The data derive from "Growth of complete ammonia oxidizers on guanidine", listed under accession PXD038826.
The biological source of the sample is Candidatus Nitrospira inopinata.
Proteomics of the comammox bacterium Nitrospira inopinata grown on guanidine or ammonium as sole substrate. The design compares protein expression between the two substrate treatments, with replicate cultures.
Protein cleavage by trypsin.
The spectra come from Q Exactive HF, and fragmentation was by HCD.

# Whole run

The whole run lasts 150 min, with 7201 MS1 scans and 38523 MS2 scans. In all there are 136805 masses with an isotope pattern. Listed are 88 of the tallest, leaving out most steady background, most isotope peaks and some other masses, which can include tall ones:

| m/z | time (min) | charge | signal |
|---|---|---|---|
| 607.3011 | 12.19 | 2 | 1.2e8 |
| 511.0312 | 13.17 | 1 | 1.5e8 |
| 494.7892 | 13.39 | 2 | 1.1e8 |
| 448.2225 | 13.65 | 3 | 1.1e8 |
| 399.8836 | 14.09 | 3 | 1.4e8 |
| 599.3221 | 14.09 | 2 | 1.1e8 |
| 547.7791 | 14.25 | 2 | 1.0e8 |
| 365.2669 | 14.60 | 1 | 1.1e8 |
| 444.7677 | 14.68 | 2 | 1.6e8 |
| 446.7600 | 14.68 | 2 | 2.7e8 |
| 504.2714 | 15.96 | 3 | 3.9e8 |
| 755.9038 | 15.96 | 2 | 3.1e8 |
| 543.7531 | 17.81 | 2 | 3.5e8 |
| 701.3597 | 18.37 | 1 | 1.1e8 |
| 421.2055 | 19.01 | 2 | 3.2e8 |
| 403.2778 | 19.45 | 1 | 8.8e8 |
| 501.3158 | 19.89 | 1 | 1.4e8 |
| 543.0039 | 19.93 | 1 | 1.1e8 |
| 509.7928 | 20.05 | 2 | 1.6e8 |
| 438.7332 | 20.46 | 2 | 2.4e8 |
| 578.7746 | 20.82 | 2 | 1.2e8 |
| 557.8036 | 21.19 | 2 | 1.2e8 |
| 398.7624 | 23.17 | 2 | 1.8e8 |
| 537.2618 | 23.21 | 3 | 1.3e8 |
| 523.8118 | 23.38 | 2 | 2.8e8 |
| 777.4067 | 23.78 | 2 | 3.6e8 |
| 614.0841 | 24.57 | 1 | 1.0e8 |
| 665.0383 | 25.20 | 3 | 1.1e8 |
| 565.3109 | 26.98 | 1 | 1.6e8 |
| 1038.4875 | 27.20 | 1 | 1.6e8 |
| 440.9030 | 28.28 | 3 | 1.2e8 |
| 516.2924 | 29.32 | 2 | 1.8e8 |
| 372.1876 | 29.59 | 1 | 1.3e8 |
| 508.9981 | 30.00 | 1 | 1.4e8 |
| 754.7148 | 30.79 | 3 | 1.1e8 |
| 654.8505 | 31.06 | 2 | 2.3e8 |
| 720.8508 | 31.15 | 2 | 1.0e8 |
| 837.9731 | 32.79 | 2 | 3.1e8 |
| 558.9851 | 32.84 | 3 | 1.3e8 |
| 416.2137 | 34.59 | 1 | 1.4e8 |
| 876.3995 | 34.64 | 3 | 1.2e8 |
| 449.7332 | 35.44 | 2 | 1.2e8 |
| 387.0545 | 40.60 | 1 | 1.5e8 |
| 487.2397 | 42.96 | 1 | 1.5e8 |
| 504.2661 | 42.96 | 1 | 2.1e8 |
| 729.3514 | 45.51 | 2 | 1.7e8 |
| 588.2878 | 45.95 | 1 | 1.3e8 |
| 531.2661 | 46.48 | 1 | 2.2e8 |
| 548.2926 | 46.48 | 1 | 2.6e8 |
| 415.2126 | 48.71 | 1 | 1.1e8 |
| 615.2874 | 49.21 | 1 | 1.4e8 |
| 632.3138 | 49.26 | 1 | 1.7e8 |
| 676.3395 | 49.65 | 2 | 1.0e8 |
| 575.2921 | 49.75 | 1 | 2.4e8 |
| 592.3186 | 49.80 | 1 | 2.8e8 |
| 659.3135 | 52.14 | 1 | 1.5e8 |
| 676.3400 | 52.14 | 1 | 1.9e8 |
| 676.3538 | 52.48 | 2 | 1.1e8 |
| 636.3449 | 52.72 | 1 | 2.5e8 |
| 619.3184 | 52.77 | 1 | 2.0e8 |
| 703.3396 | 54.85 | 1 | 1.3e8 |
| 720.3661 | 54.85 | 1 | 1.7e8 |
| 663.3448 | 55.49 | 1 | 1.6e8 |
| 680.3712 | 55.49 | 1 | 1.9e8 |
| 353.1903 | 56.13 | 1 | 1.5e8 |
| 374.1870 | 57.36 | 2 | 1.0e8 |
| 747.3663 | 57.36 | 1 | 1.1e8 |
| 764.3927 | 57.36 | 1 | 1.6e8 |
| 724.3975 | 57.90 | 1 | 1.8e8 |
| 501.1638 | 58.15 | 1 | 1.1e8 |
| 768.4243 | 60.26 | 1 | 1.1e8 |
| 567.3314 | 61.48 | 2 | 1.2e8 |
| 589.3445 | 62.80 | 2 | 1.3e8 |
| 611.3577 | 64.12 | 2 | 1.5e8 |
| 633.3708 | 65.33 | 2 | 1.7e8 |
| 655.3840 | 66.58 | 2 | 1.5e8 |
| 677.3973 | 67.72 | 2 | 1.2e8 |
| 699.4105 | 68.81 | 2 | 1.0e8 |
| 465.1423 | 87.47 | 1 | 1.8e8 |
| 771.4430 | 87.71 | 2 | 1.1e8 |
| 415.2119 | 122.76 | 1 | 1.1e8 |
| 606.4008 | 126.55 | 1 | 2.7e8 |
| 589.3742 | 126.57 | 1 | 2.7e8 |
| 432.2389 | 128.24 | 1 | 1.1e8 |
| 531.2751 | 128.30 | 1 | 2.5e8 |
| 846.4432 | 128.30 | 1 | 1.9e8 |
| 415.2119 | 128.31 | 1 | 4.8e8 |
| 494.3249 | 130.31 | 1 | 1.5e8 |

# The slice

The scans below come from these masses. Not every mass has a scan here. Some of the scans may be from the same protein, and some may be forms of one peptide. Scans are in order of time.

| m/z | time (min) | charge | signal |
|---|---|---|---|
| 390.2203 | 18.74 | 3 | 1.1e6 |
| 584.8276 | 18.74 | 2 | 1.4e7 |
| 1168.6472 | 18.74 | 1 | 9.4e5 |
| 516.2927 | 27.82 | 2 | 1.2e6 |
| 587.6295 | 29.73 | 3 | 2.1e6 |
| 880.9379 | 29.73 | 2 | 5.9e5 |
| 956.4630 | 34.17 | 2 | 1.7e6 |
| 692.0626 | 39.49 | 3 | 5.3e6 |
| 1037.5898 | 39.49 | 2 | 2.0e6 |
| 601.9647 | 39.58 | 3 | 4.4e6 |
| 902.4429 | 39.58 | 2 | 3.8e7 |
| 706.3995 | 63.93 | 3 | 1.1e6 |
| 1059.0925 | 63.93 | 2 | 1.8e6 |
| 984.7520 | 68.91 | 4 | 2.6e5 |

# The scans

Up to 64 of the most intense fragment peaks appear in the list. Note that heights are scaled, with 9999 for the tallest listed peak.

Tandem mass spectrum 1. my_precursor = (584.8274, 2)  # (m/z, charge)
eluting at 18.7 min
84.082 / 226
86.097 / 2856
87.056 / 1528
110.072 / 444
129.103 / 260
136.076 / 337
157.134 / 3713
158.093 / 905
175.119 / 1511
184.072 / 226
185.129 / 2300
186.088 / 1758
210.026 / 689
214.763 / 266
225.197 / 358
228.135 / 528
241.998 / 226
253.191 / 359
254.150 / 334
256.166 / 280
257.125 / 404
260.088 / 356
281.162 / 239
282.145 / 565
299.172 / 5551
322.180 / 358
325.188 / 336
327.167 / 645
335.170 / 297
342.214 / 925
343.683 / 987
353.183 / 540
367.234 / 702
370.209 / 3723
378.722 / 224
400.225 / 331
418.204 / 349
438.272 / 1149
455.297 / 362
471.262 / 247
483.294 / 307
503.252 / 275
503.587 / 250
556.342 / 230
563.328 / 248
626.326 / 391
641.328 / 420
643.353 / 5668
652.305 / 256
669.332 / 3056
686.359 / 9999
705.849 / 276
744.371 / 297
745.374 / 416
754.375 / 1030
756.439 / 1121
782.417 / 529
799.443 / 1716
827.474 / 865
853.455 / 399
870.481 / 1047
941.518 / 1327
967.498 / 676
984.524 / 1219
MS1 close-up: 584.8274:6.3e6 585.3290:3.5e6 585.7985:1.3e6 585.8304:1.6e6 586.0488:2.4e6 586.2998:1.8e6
Candidate: ALNALPK(+43.01)NER 90%
Source protein: YCII-related domain-containing protein (NITINOP_1533, A0A0S4KPZ8, Candidatus Nitrospira)
Peak assignments: 86.10 imm. L/I, 87.06 imm. N, 157.13 a2, 158.09 y1-NH3, 175.12 y1, 185.13 b2, 186.09 internal-NA, 228.14 internal-LN, 281.16 b3-H2O, 282.15 b3-NH3, 299.17 b3, 335.17 y5-NH3(2+), 342.21 a4, 343.68 y5(2+), 353.18 b4-NH3, 370.21 b4, 400.23 y6(2+), 418.20 y3, 455.30 a5, 483.29 b5, 669.33 y5-NH3, 686.36 y5, 782.42 y6-NH3, 799.44 y6, 853.46 y7-NH3, 870.48 y7, 967.50 y8-NH3, 984.52 y8

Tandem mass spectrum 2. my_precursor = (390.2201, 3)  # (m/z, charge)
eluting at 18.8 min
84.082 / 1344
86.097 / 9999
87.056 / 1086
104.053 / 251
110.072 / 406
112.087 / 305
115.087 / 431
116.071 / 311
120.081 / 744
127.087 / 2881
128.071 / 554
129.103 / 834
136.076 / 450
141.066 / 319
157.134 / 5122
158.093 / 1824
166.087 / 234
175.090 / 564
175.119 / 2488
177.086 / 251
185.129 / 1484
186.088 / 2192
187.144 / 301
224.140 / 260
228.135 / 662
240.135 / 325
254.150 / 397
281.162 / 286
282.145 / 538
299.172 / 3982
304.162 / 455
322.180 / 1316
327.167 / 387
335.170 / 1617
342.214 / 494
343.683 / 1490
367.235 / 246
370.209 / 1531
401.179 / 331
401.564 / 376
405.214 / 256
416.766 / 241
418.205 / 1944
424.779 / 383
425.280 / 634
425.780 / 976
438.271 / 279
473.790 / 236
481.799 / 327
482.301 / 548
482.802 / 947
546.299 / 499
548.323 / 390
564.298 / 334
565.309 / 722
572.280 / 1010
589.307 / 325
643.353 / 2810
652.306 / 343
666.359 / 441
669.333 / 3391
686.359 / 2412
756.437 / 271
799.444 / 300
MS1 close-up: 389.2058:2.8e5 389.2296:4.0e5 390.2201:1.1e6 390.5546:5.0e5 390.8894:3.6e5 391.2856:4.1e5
The same neutral mass as scan 1, in a different charge state and at about the same time. Recurring here: scan 1's b2, b3, b4, y1, y3, y5, y5(2+) and y6.
Candidate: ALNALPK(+43.01)NER 90%
Source protein: YCII-related domain-containing protein (NITINOP_1533, A0A0S4KPZ8, Candidatus Nitrospira)
Peak assignments: 86.10 imm. L/I, 87.06 imm. N, 112.09 imm. R-NH3, 157.13 a2, 158.09 y1-NH3, 175.12 y1, 185.13 b2, 186.09 internal-NA, 228.14 internal-LN, 281.16 b3-H2O, 282.15 b3-NH3, 299.17 b3, 304.16 y2, 335.17 y5-NH3(2+), 342.21 a4, 343.68 y5(2+), 370.21 b4, 401.18 y3-NH3, 418.21 y3, 572.28 y4-NH3, 589.31 y4, 669.33 y5-NH3, 686.36 y5, 799.44 y6

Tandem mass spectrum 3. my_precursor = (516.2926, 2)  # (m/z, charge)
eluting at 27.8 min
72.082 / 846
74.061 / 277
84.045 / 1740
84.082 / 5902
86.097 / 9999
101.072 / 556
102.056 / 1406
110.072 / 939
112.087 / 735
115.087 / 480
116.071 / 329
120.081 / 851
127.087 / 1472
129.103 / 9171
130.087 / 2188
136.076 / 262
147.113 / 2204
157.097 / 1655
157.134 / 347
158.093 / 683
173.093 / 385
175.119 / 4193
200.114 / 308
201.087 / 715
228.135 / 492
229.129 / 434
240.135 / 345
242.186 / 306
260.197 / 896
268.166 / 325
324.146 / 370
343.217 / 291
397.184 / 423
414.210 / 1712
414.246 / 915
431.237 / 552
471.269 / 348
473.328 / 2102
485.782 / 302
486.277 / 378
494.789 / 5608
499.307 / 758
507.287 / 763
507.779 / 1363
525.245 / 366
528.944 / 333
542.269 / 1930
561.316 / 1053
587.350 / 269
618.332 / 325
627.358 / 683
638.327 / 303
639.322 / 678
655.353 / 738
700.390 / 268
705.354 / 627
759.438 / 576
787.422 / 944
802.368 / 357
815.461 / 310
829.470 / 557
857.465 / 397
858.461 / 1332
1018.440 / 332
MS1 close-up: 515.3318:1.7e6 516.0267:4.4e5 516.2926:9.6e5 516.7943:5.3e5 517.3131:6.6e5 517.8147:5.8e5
Candidate: (+43.01)-IASRFPAAR 85%
Source protein: YCII-related domain-containing protein (NITINOP_1533, A0A0S4KPZ8, Candidatus Nitrospira)
Peak assignments: 86.10 imm. L/I, 112.09 imm. R-NH3, 120.08 imm. F, 129.10 a1, 157.10 b1, 158.09 y1-NH3, 175.12 y1, 228.14 b2, 229.13 y2-NH3, 240.14 internal-PAA, 414.25 y4, 471.27 b4, 507.29 parent-H2O(2+), 507.78 parent-NH3(2+), 561.32 y5, 618.33 b5, 700.39 y6-NH3, 787.42 y7-NH3, 829.47 a8, 857.47 b8, 858.46 y8-NH3

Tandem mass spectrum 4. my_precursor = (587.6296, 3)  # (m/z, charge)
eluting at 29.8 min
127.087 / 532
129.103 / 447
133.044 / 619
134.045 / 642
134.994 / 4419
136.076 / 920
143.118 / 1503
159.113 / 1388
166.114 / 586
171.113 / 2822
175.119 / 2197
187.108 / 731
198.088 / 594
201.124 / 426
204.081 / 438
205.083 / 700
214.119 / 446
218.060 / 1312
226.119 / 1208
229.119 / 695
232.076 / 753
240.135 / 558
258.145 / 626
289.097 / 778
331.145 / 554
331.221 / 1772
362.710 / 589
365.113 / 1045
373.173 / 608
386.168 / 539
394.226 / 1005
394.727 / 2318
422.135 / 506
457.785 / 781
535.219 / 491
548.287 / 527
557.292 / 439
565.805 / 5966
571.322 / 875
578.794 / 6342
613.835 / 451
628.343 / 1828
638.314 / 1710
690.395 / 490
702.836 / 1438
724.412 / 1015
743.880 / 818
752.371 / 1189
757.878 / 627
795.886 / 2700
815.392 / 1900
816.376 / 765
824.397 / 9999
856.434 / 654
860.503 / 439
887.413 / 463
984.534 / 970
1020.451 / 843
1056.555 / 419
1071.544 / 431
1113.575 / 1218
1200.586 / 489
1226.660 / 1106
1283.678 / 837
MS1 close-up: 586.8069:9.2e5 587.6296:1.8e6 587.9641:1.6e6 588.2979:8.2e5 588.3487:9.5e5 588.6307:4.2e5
Candidate: IGSVEVRPMKELGC(+57.02)AD 99%
Source protein: YCII-related domain-containing protein (NITINOP_1533, A0A0S4KPZ8, Candidatus Nitrospira)
Peak assignments: 133.04 imm. C(cam), 134.05 y1, 143.12 a2, 171.11 b2, 205.08 y2, 240.14 b3-H2O, 258.15 b3, 289.10 internal-GC(+57.02)A, 331.15 internal-LGC(+57.02), 365.11 y3, 373.17 internal-GSVE, 422.14 y4, 535.22 y5, 613.84 b11(2+), 638.31 y11(2+), 702.84 y12(2+), 752.37 y13(2+), 795.89 y14(2+), 815.39 y15-H2O(2+), 824.40 y15(2+), 1020.45 y9, 1226.66 b11

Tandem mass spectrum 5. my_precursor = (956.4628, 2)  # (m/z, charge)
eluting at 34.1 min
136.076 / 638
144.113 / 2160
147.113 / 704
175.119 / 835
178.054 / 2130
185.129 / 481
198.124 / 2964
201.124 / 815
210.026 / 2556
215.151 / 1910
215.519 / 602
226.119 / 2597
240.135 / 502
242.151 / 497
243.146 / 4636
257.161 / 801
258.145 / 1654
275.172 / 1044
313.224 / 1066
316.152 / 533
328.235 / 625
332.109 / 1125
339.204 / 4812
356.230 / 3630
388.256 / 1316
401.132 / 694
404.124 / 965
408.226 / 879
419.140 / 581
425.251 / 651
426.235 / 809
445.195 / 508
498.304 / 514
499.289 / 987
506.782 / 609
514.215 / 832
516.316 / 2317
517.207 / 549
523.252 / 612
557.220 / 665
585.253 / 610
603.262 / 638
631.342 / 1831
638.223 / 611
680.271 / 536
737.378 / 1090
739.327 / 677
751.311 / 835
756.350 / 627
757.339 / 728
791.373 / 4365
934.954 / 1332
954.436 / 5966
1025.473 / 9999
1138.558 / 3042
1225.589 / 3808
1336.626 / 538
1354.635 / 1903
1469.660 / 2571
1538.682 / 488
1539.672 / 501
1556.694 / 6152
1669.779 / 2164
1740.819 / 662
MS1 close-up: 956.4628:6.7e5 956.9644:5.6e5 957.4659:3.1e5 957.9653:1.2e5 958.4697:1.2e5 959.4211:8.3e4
Candidate: K(+43.01)AISDESIAYC(+57.02)DQLQK 80%; (+43.01)-KAISDESIAYC(+57.02)DQLQK 10%
Source protein: YCII-related domain-containing protein (NITINOP_1533, A0A0S4KPZ8, Candidatus Nitrospira)
Peak assignments for the first candidate: 136.08 imm. Y, 144.11 a1, 147.11 y1, 185.13 internal-AI, 201.12 internal-IS, 215.15 a2, 226.12 b2-NH3, 242.15 internal-QL, 243.15 b2, 257.16 y2-H2O, 258.15 y2-NH3, 275.17 y2, 316.15 internal-ISD, 328.24 a3, 332.11 internal-SDE, 339.20 b3-NH3, 356.23 b3, 388.26 y3, 404.12 internal-C(+57.02)DQ, 419.14 internal-SDES, 425.25 b4-H2O, 426.24 b4-NH3, 445.20 internal-ISDE, 498.30 y4-H2O, 499.29 y4-NH3, 516.32 y4, 517.21 internal-C(+57.02)DQL, 631.34 y5, 756.35 b7-H2O, 757.34 b7-NH3, 791.37 y6, 954.44 y7, 1025.47 y8, 1138.56 y9, 1225.59 y10, 1336.63 y11-H2O, 1354.64 y11, 1469.66 y12, 1538.68 y13-H2O, 1539.67 y13-NH3, 1556.69 y13, 1669.78 y14, 1740.82 y15

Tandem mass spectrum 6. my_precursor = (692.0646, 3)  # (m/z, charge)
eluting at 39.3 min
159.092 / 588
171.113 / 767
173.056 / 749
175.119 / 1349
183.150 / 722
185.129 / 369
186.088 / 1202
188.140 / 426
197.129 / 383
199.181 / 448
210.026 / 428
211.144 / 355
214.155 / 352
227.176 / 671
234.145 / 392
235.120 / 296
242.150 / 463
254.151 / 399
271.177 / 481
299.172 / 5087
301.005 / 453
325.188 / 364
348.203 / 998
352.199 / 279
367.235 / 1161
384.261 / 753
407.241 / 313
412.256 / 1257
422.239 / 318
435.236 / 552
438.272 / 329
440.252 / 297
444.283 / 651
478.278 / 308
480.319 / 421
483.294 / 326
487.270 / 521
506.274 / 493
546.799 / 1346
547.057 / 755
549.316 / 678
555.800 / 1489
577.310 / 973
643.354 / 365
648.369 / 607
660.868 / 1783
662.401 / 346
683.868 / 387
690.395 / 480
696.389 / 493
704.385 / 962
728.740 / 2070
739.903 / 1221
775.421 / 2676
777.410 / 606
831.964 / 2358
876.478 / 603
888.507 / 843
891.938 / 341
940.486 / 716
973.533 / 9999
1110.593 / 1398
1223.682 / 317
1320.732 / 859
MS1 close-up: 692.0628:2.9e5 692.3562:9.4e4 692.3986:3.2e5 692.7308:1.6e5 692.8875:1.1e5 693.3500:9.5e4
Candidate: IGQLLAASPLHPVETATTVR 99%
Source protein: YCII-related domain-containing protein (NITINOP_1533, A0A0S4KPZ8, Candidatus Nitrospira)
Peak assignments: 171.11 b2, 175.12 y1, 183.15 internal-PL-CO, 185.13 internal-LA, 186.09 internal-GQ, 197.13 internal-PV, 199.18 internal-LL-CO, 211.14 internal-PL, 214.16 internal-QL-CO, 227.18 internal-LL, 235.12 internal-HP, 242.15 internal-QL, 271.18 a3, 299.17 b3, 348.20 internal-PLH, 384.26 a4, 412.26 b4, 435.24 internal-SPLH, 487.27 y9(2+), 546.80 y10-H2O(2+), 555.80 y10(2+), 648.37 y6, 660.87 y12(2+), 704.39 y13(2+), 739.90 y14(2+), 775.42 y15(2+), 777.41 y7, 831.96 y16(2+), 876.48 y8, 888.51 y17(2+), 973.53 y9, 1110.59 y10, 1223.68 y11, 1320.73 y12

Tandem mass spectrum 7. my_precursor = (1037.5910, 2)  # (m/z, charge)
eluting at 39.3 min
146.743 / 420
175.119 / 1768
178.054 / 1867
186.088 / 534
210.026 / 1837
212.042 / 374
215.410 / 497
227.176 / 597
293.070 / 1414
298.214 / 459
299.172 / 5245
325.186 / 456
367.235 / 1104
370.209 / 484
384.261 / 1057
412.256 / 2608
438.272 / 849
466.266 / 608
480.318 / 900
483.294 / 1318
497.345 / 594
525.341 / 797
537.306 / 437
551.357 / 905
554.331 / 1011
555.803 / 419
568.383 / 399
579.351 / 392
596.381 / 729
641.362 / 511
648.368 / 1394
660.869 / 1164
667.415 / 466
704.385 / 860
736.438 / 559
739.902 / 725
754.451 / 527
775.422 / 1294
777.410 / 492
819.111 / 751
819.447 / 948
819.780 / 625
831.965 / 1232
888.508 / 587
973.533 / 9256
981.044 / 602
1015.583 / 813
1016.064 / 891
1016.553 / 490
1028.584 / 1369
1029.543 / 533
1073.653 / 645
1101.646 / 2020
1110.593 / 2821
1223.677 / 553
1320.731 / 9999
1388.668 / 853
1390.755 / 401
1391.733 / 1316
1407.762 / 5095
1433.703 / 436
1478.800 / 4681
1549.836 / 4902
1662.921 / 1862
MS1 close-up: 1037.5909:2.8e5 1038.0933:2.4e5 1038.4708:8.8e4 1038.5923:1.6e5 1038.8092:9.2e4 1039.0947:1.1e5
The same neutral mass as scan 6, at another charge and at about the same time. Recurring here: scan 6's y11, y12, y12(2+), y13(2+), y14(2+), y15(2+), y16(2+) and y17(2+).
Candidate: IGQLLAASPLHPVETATTVR 99%
Source protein: YCII-related domain-containing protein (NITINOP_1533, A0A0S4KPZ8, Candidatus Nitrospira)
Peak assignments: 175.12 y1, 186.09 internal-GQ, 227.18 internal-LL, 298.21 internal-LLA, 299.17 b3, 384.26 a4, 412.26 b4, 497.35 a5, 525.34 b5, 555.80 y10(2+), 568.38 a6, 579.35 b6-NH3, 596.38 b6, 648.37 y6, 660.87 y12(2+), 667.42 b7, 704.39 y13(2+), 736.44 b8-H2O, 739.90 y14(2+), 754.45 b8, 775.42 y15(2+), 777.41 y7, 831.97 y16(2+), 888.51 y17(2+), 973.53 y9, 981.04 y19(2+), 1028.58 parent-H2O(2+), 1073.65 a11, 1101.65 b11, 1110.59 y10, 1223.68 y11, 1320.73 y12, 1407.76 y13, 1478.80 y14, 1549.84 y15, 1662.92 y16

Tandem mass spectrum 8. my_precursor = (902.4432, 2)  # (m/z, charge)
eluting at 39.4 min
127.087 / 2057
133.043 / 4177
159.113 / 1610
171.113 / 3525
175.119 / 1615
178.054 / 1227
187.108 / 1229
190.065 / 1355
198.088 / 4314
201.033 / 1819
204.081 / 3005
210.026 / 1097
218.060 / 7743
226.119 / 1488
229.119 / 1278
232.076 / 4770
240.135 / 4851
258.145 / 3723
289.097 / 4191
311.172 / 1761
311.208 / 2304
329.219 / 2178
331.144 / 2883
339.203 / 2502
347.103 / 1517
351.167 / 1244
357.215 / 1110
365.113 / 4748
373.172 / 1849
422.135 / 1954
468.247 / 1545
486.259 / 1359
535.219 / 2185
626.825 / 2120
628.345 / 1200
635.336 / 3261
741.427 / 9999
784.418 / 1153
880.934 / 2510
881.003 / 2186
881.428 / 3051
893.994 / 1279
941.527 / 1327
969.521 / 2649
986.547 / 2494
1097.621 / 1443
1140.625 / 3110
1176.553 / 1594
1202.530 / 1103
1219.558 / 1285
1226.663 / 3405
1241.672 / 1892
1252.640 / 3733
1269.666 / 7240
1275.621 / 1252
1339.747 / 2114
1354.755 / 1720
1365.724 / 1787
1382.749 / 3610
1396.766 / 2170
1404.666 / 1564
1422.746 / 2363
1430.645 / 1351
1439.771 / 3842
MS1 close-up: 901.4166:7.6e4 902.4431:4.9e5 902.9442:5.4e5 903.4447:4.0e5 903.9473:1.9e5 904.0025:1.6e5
Relative to scan 4, this peptide measures about 43.00 Da heavier. Shared peaks include that scan's b2, b3, y3, y4 and y5. Moved by the same mass, divided by the ion's charge: scan 4's b11 to 1269.67, b11(2+) to 635.34.
Candidate: IGSVEVRPMK(+43.01)ELGC(+57.02)AD 90%
Source protein: YCII-related domain-containing protein (NITINOP_1533, A0A0S4KPZ8, Candidatus Nitrospira)
Peak assignments: 133.04 imm. C(cam), 159.11 internal-SV-CO, 171.11 b2, 187.11 internal-SV, 190.07 internal-GC(+57.02)-CO, 204.08 internal-C(+57.02)A-CO, 218.06 internal-GC(+57.02), 229.12 internal-VE, 232.08 internal-C(+57.02)A, 240.14 b3-H2O, 258.15 b3, 289.10 internal-GC(+57.02)A, 329.22 a4, 331.14 internal-LGC(+57.02), 339.20 b4-H2O, 347.10 y3-H2O, 357.22 b4, 365.11 y3, 373.17 internal-GSVE, 422.14 y4, 468.25 b5-H2O, 486.26 b5, 535.22 y5, 626.83 b11-NH3(2+), 635.34 b11(2+), 741.43 b7, 941.53 a9, 969.52 b9, 1140.63 b10, 1202.53 y10-NH3, 1219.56 y10, 1241.67 a11, 1252.64 b11-NH3, 1269.67 b11, 1354.76 a12, 1365.72 b12-NH3, 1382.75 b12, 1422.75 b13-NH3, 1430.65 y12-NH3, 1439.77 b13

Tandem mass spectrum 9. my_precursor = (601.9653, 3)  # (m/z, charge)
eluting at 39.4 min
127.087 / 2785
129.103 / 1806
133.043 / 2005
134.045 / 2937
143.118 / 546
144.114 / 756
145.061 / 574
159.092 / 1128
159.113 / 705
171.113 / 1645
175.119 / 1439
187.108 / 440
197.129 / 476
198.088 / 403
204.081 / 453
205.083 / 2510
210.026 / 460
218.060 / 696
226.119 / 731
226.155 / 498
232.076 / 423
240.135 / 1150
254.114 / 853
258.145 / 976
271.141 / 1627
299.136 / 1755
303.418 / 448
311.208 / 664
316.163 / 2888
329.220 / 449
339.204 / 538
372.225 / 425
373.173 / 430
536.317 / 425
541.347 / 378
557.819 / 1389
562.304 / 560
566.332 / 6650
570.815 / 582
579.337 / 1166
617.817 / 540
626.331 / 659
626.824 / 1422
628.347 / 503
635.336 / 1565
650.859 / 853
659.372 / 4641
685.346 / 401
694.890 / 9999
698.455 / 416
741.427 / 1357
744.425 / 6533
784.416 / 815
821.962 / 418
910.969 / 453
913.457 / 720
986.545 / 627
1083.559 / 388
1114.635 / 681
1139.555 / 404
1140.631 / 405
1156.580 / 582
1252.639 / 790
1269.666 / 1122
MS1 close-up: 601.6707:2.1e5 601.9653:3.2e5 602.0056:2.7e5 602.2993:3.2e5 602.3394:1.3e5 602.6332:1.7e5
Candidate: IGSVEVRPMK(+43.01)ELGC(+57.02)AD 40%
Source protein: YCII-related domain-containing protein (NITINOP_1533, A0A0S4KPZ8, Candidatus Nitrospira), if the peptide is right
Peak assignments: 133.04 imm. C(cam), 134.05 y1, 143.12 a2, 171.11 b2, 205.08 y2, 240.14 b3-H2O, 258.15 b3, 339.20 b4-H2O, 373.17 internal-GSVE, 562.30 b10-NH3(2+), 570.82 b10(2+), 626.33 b11-H2O(2+), 626.82 b11-NH3(2+), 635.34 b11(2+), 741.43 b7, 1140.63 b10, 1252.64 b11-NH3, 1269.67 b11

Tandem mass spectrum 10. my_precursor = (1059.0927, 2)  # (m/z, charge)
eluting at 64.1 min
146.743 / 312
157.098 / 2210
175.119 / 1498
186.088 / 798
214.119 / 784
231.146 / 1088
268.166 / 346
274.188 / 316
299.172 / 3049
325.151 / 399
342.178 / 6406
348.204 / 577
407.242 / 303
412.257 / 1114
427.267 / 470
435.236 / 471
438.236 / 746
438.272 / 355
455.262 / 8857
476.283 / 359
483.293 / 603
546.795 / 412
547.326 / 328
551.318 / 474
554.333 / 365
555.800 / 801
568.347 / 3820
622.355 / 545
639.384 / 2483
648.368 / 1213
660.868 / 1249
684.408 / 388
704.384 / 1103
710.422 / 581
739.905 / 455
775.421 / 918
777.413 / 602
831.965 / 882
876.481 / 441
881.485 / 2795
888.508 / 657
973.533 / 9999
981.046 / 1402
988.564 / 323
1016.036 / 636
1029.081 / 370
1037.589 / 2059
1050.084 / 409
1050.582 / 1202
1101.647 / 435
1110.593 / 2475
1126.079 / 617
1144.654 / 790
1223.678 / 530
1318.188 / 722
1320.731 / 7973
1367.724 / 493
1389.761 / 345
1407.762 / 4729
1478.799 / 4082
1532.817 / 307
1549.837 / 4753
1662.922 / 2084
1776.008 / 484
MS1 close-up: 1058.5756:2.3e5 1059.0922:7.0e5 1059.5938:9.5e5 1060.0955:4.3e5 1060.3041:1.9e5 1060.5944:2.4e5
Compared with scan 6, this peptide measures about 43.00 Da heavier. Recurring here: that scan's y11, y12, y12(2+), y13(2+), y14(2+), y15(2+), y16(2+) and y17(2+). Moved by the same mass: that scan's b2 to 214.12, b3 to 342.18, b4 to 455.26.
Candidate: (+43.01)-IGQLLAASPLHPVETATTVR 85%
Source protein: YCII-related domain-containing protein (NITINOP_1533, A0A0S4KPZ8, Candidatus Nitrospira)
Peak assignments: 157.10 b1, 175.12 y1, 186.09 internal-GQ, 214.12 b2, 274.19 y2, 299.17 internal-GQL, 325.15 b3-NH3, 342.18 b3, 348.20 internal-PLH, 412.26 internal-GQLL, 427.27 a4, 435.24 internal-SPLH, 438.24 b4-NH3, 455.26 b4, 476.28 y4, 546.80 y10-H2O(2+), 547.33 y5, 551.32 b5-NH3, 555.80 y10(2+), 568.35 b5, 622.36 b6-NH3, 639.38 b6, 648.37 y6, 660.87 y12(2+), 704.38 y13(2+), 710.42 b7, 739.91 y14(2+), 775.42 y15(2+), 777.41 y7, 831.97 y16(2+), 876.48 y8, 888.51 y17(2+), 973.53 y9, 981.05 y19(2+), 1050.08 parent-H2O(2+), 1050.58 parent-NH3(2+), 1110.59 y10, 1144.65 b11, 1223.68 y11, 1320.73 y12, 1389.76 y13-H2O, 1407.76 y13, 1478.80 y14, 1532.82 y15-NH3, 1549.84 y15, 1662.92 y16, 1776.01 y17

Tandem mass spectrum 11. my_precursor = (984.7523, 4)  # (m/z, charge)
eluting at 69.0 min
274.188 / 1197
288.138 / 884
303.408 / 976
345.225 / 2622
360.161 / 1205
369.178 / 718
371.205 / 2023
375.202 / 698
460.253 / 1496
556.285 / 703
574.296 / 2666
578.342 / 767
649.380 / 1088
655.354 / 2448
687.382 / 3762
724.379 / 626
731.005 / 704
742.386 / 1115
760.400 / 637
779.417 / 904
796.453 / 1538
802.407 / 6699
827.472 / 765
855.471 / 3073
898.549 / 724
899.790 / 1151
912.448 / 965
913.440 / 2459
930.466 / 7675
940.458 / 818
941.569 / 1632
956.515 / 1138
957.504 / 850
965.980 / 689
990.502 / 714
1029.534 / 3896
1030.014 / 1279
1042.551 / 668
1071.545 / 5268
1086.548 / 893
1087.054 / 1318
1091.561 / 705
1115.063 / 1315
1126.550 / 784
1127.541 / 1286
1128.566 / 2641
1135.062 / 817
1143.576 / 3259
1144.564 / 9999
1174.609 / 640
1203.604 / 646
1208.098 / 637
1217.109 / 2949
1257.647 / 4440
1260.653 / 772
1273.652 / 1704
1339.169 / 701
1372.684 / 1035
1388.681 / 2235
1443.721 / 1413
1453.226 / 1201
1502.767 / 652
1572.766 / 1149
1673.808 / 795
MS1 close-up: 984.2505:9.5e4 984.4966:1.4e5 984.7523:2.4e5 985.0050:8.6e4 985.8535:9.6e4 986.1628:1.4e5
Candidate: VRN(+0.98)GQVSITDGPFAETKEQLGGFLMLDVQDLNDAVR at M+2 90%
Source protein: YCII-related domain-containing protein (NITINOP_1533, A0A0S4KPZ8, Candidatus Nitrospira)
Peak assignments: 274.19 y2, 345.23 y3, 360.16 internal-MLD, 371.21 b3, 375.20 internal-LGGF, 460.25 y4, 556.29 b5, 574.30 y5, 655.35 b6, 687.38 y6, 724.38 b7-H2O, 742.39 b7, 802.41 y7, 827.47 a8, 855.47 b8, 912.45 y8-H2O, 913.44 y8-NH3, 930.47 y8, 956.52 b9, 965.98 b18(2+), 1029.53 y9, 1030.01 b19(2+), 1071.55 b10, 1086.55 b20(2+), 1087.05 b20(2+)+i, 1115.06 b21(2+), 1126.55 y10-H2O, 1127.54 y10-NH3, 1128.57 b11, 1135.06 b22-NH3(2+), 1143.58 b22(2+), 1144.56 y10, 1208.10 b23-H2O(2+), 1217.11 b23(2+), 1257.65 y11, 1273.65 b24(2+), 1339.17 b25(2+), 1372.68 b13, 1388.68 y12, 1443.72 b14, 1453.23 b27(2+), 1502.77 b28(2+), 1572.77 b15, 1673.81 b16

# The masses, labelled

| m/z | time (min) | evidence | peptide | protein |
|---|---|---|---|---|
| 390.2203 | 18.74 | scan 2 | ALNALPK(+43.01)NER | YCII-related domain-containing protein (A0A0S4KPZ8) |
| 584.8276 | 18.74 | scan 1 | ALNALPK(+43.01)NER | YCII-related domain-containing protein (A0A0S4KPZ8) |
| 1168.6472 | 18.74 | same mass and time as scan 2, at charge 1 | ALNALPK(+43.01)NER | YCII-related domain-containing protein (A0A0S4KPZ8) |
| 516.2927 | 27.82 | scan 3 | (+43.01)-IASRFPAAR | YCII-related domain-containing protein (A0A0S4KPZ8) |
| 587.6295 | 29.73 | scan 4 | IGSVEVRPMKELGC(+57.02)AD | YCII-related domain-containing protein (A0A0S4KPZ8) |
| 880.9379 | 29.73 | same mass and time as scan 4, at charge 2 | IGSVEVRPMKELGC(+57.02)AD | YCII-related domain-containing protein (A0A0S4KPZ8) |
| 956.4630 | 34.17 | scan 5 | K(+43.01)AISDESIAYC(+57.02)DQLQK (site uncertain) | YCII-related domain-containing protein (A0A0S4KPZ8) |
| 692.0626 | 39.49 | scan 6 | IGQLLAASPLHPVETATTVR | YCII-related domain-containing protein (A0A0S4KPZ8) |
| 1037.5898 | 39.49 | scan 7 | IGQLLAASPLHPVETATTVR | YCII-related domain-containing protein (A0A0S4KPZ8) |
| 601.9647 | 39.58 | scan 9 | IGSVEVRPMK(+43.01)ELGC(+57.02)AD (only a guess) | YCII-related domain-containing protein (A0A0S4KPZ8), if the peptide is right |
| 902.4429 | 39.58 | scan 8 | IGSVEVRPMK(+43.01)ELGC(+57.02)AD | YCII-related domain-containing protein (A0A0S4KPZ8) |
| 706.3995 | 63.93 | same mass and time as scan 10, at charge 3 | (+43.01)-IGQLLAASPLHPVETATTVR | YCII-related domain-containing protein (A0A0S4KPZ8) |
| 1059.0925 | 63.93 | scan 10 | (+43.01)-IGQLLAASPLHPVETATTVR | YCII-related domain-containing protein (A0A0S4KPZ8) |
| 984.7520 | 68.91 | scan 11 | VRN(+0.98)GQVSITDGPFAETKEQLGGFLMLDVQDLNDAVR at M+2 | YCII-related domain-containing protein (A0A0S4KPZ8) |

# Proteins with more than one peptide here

- Scans 1, 2, 3, 4, 5, 6, 7, 8, 10 and 11: 6 peptides of YCII-related domain-containing protein (NITINOP_1533, A0A0S4KPZ8, Candidatus Nitrospira). These scans cover residues 13-119 of its 119 residues. Scan 9 may belong here too.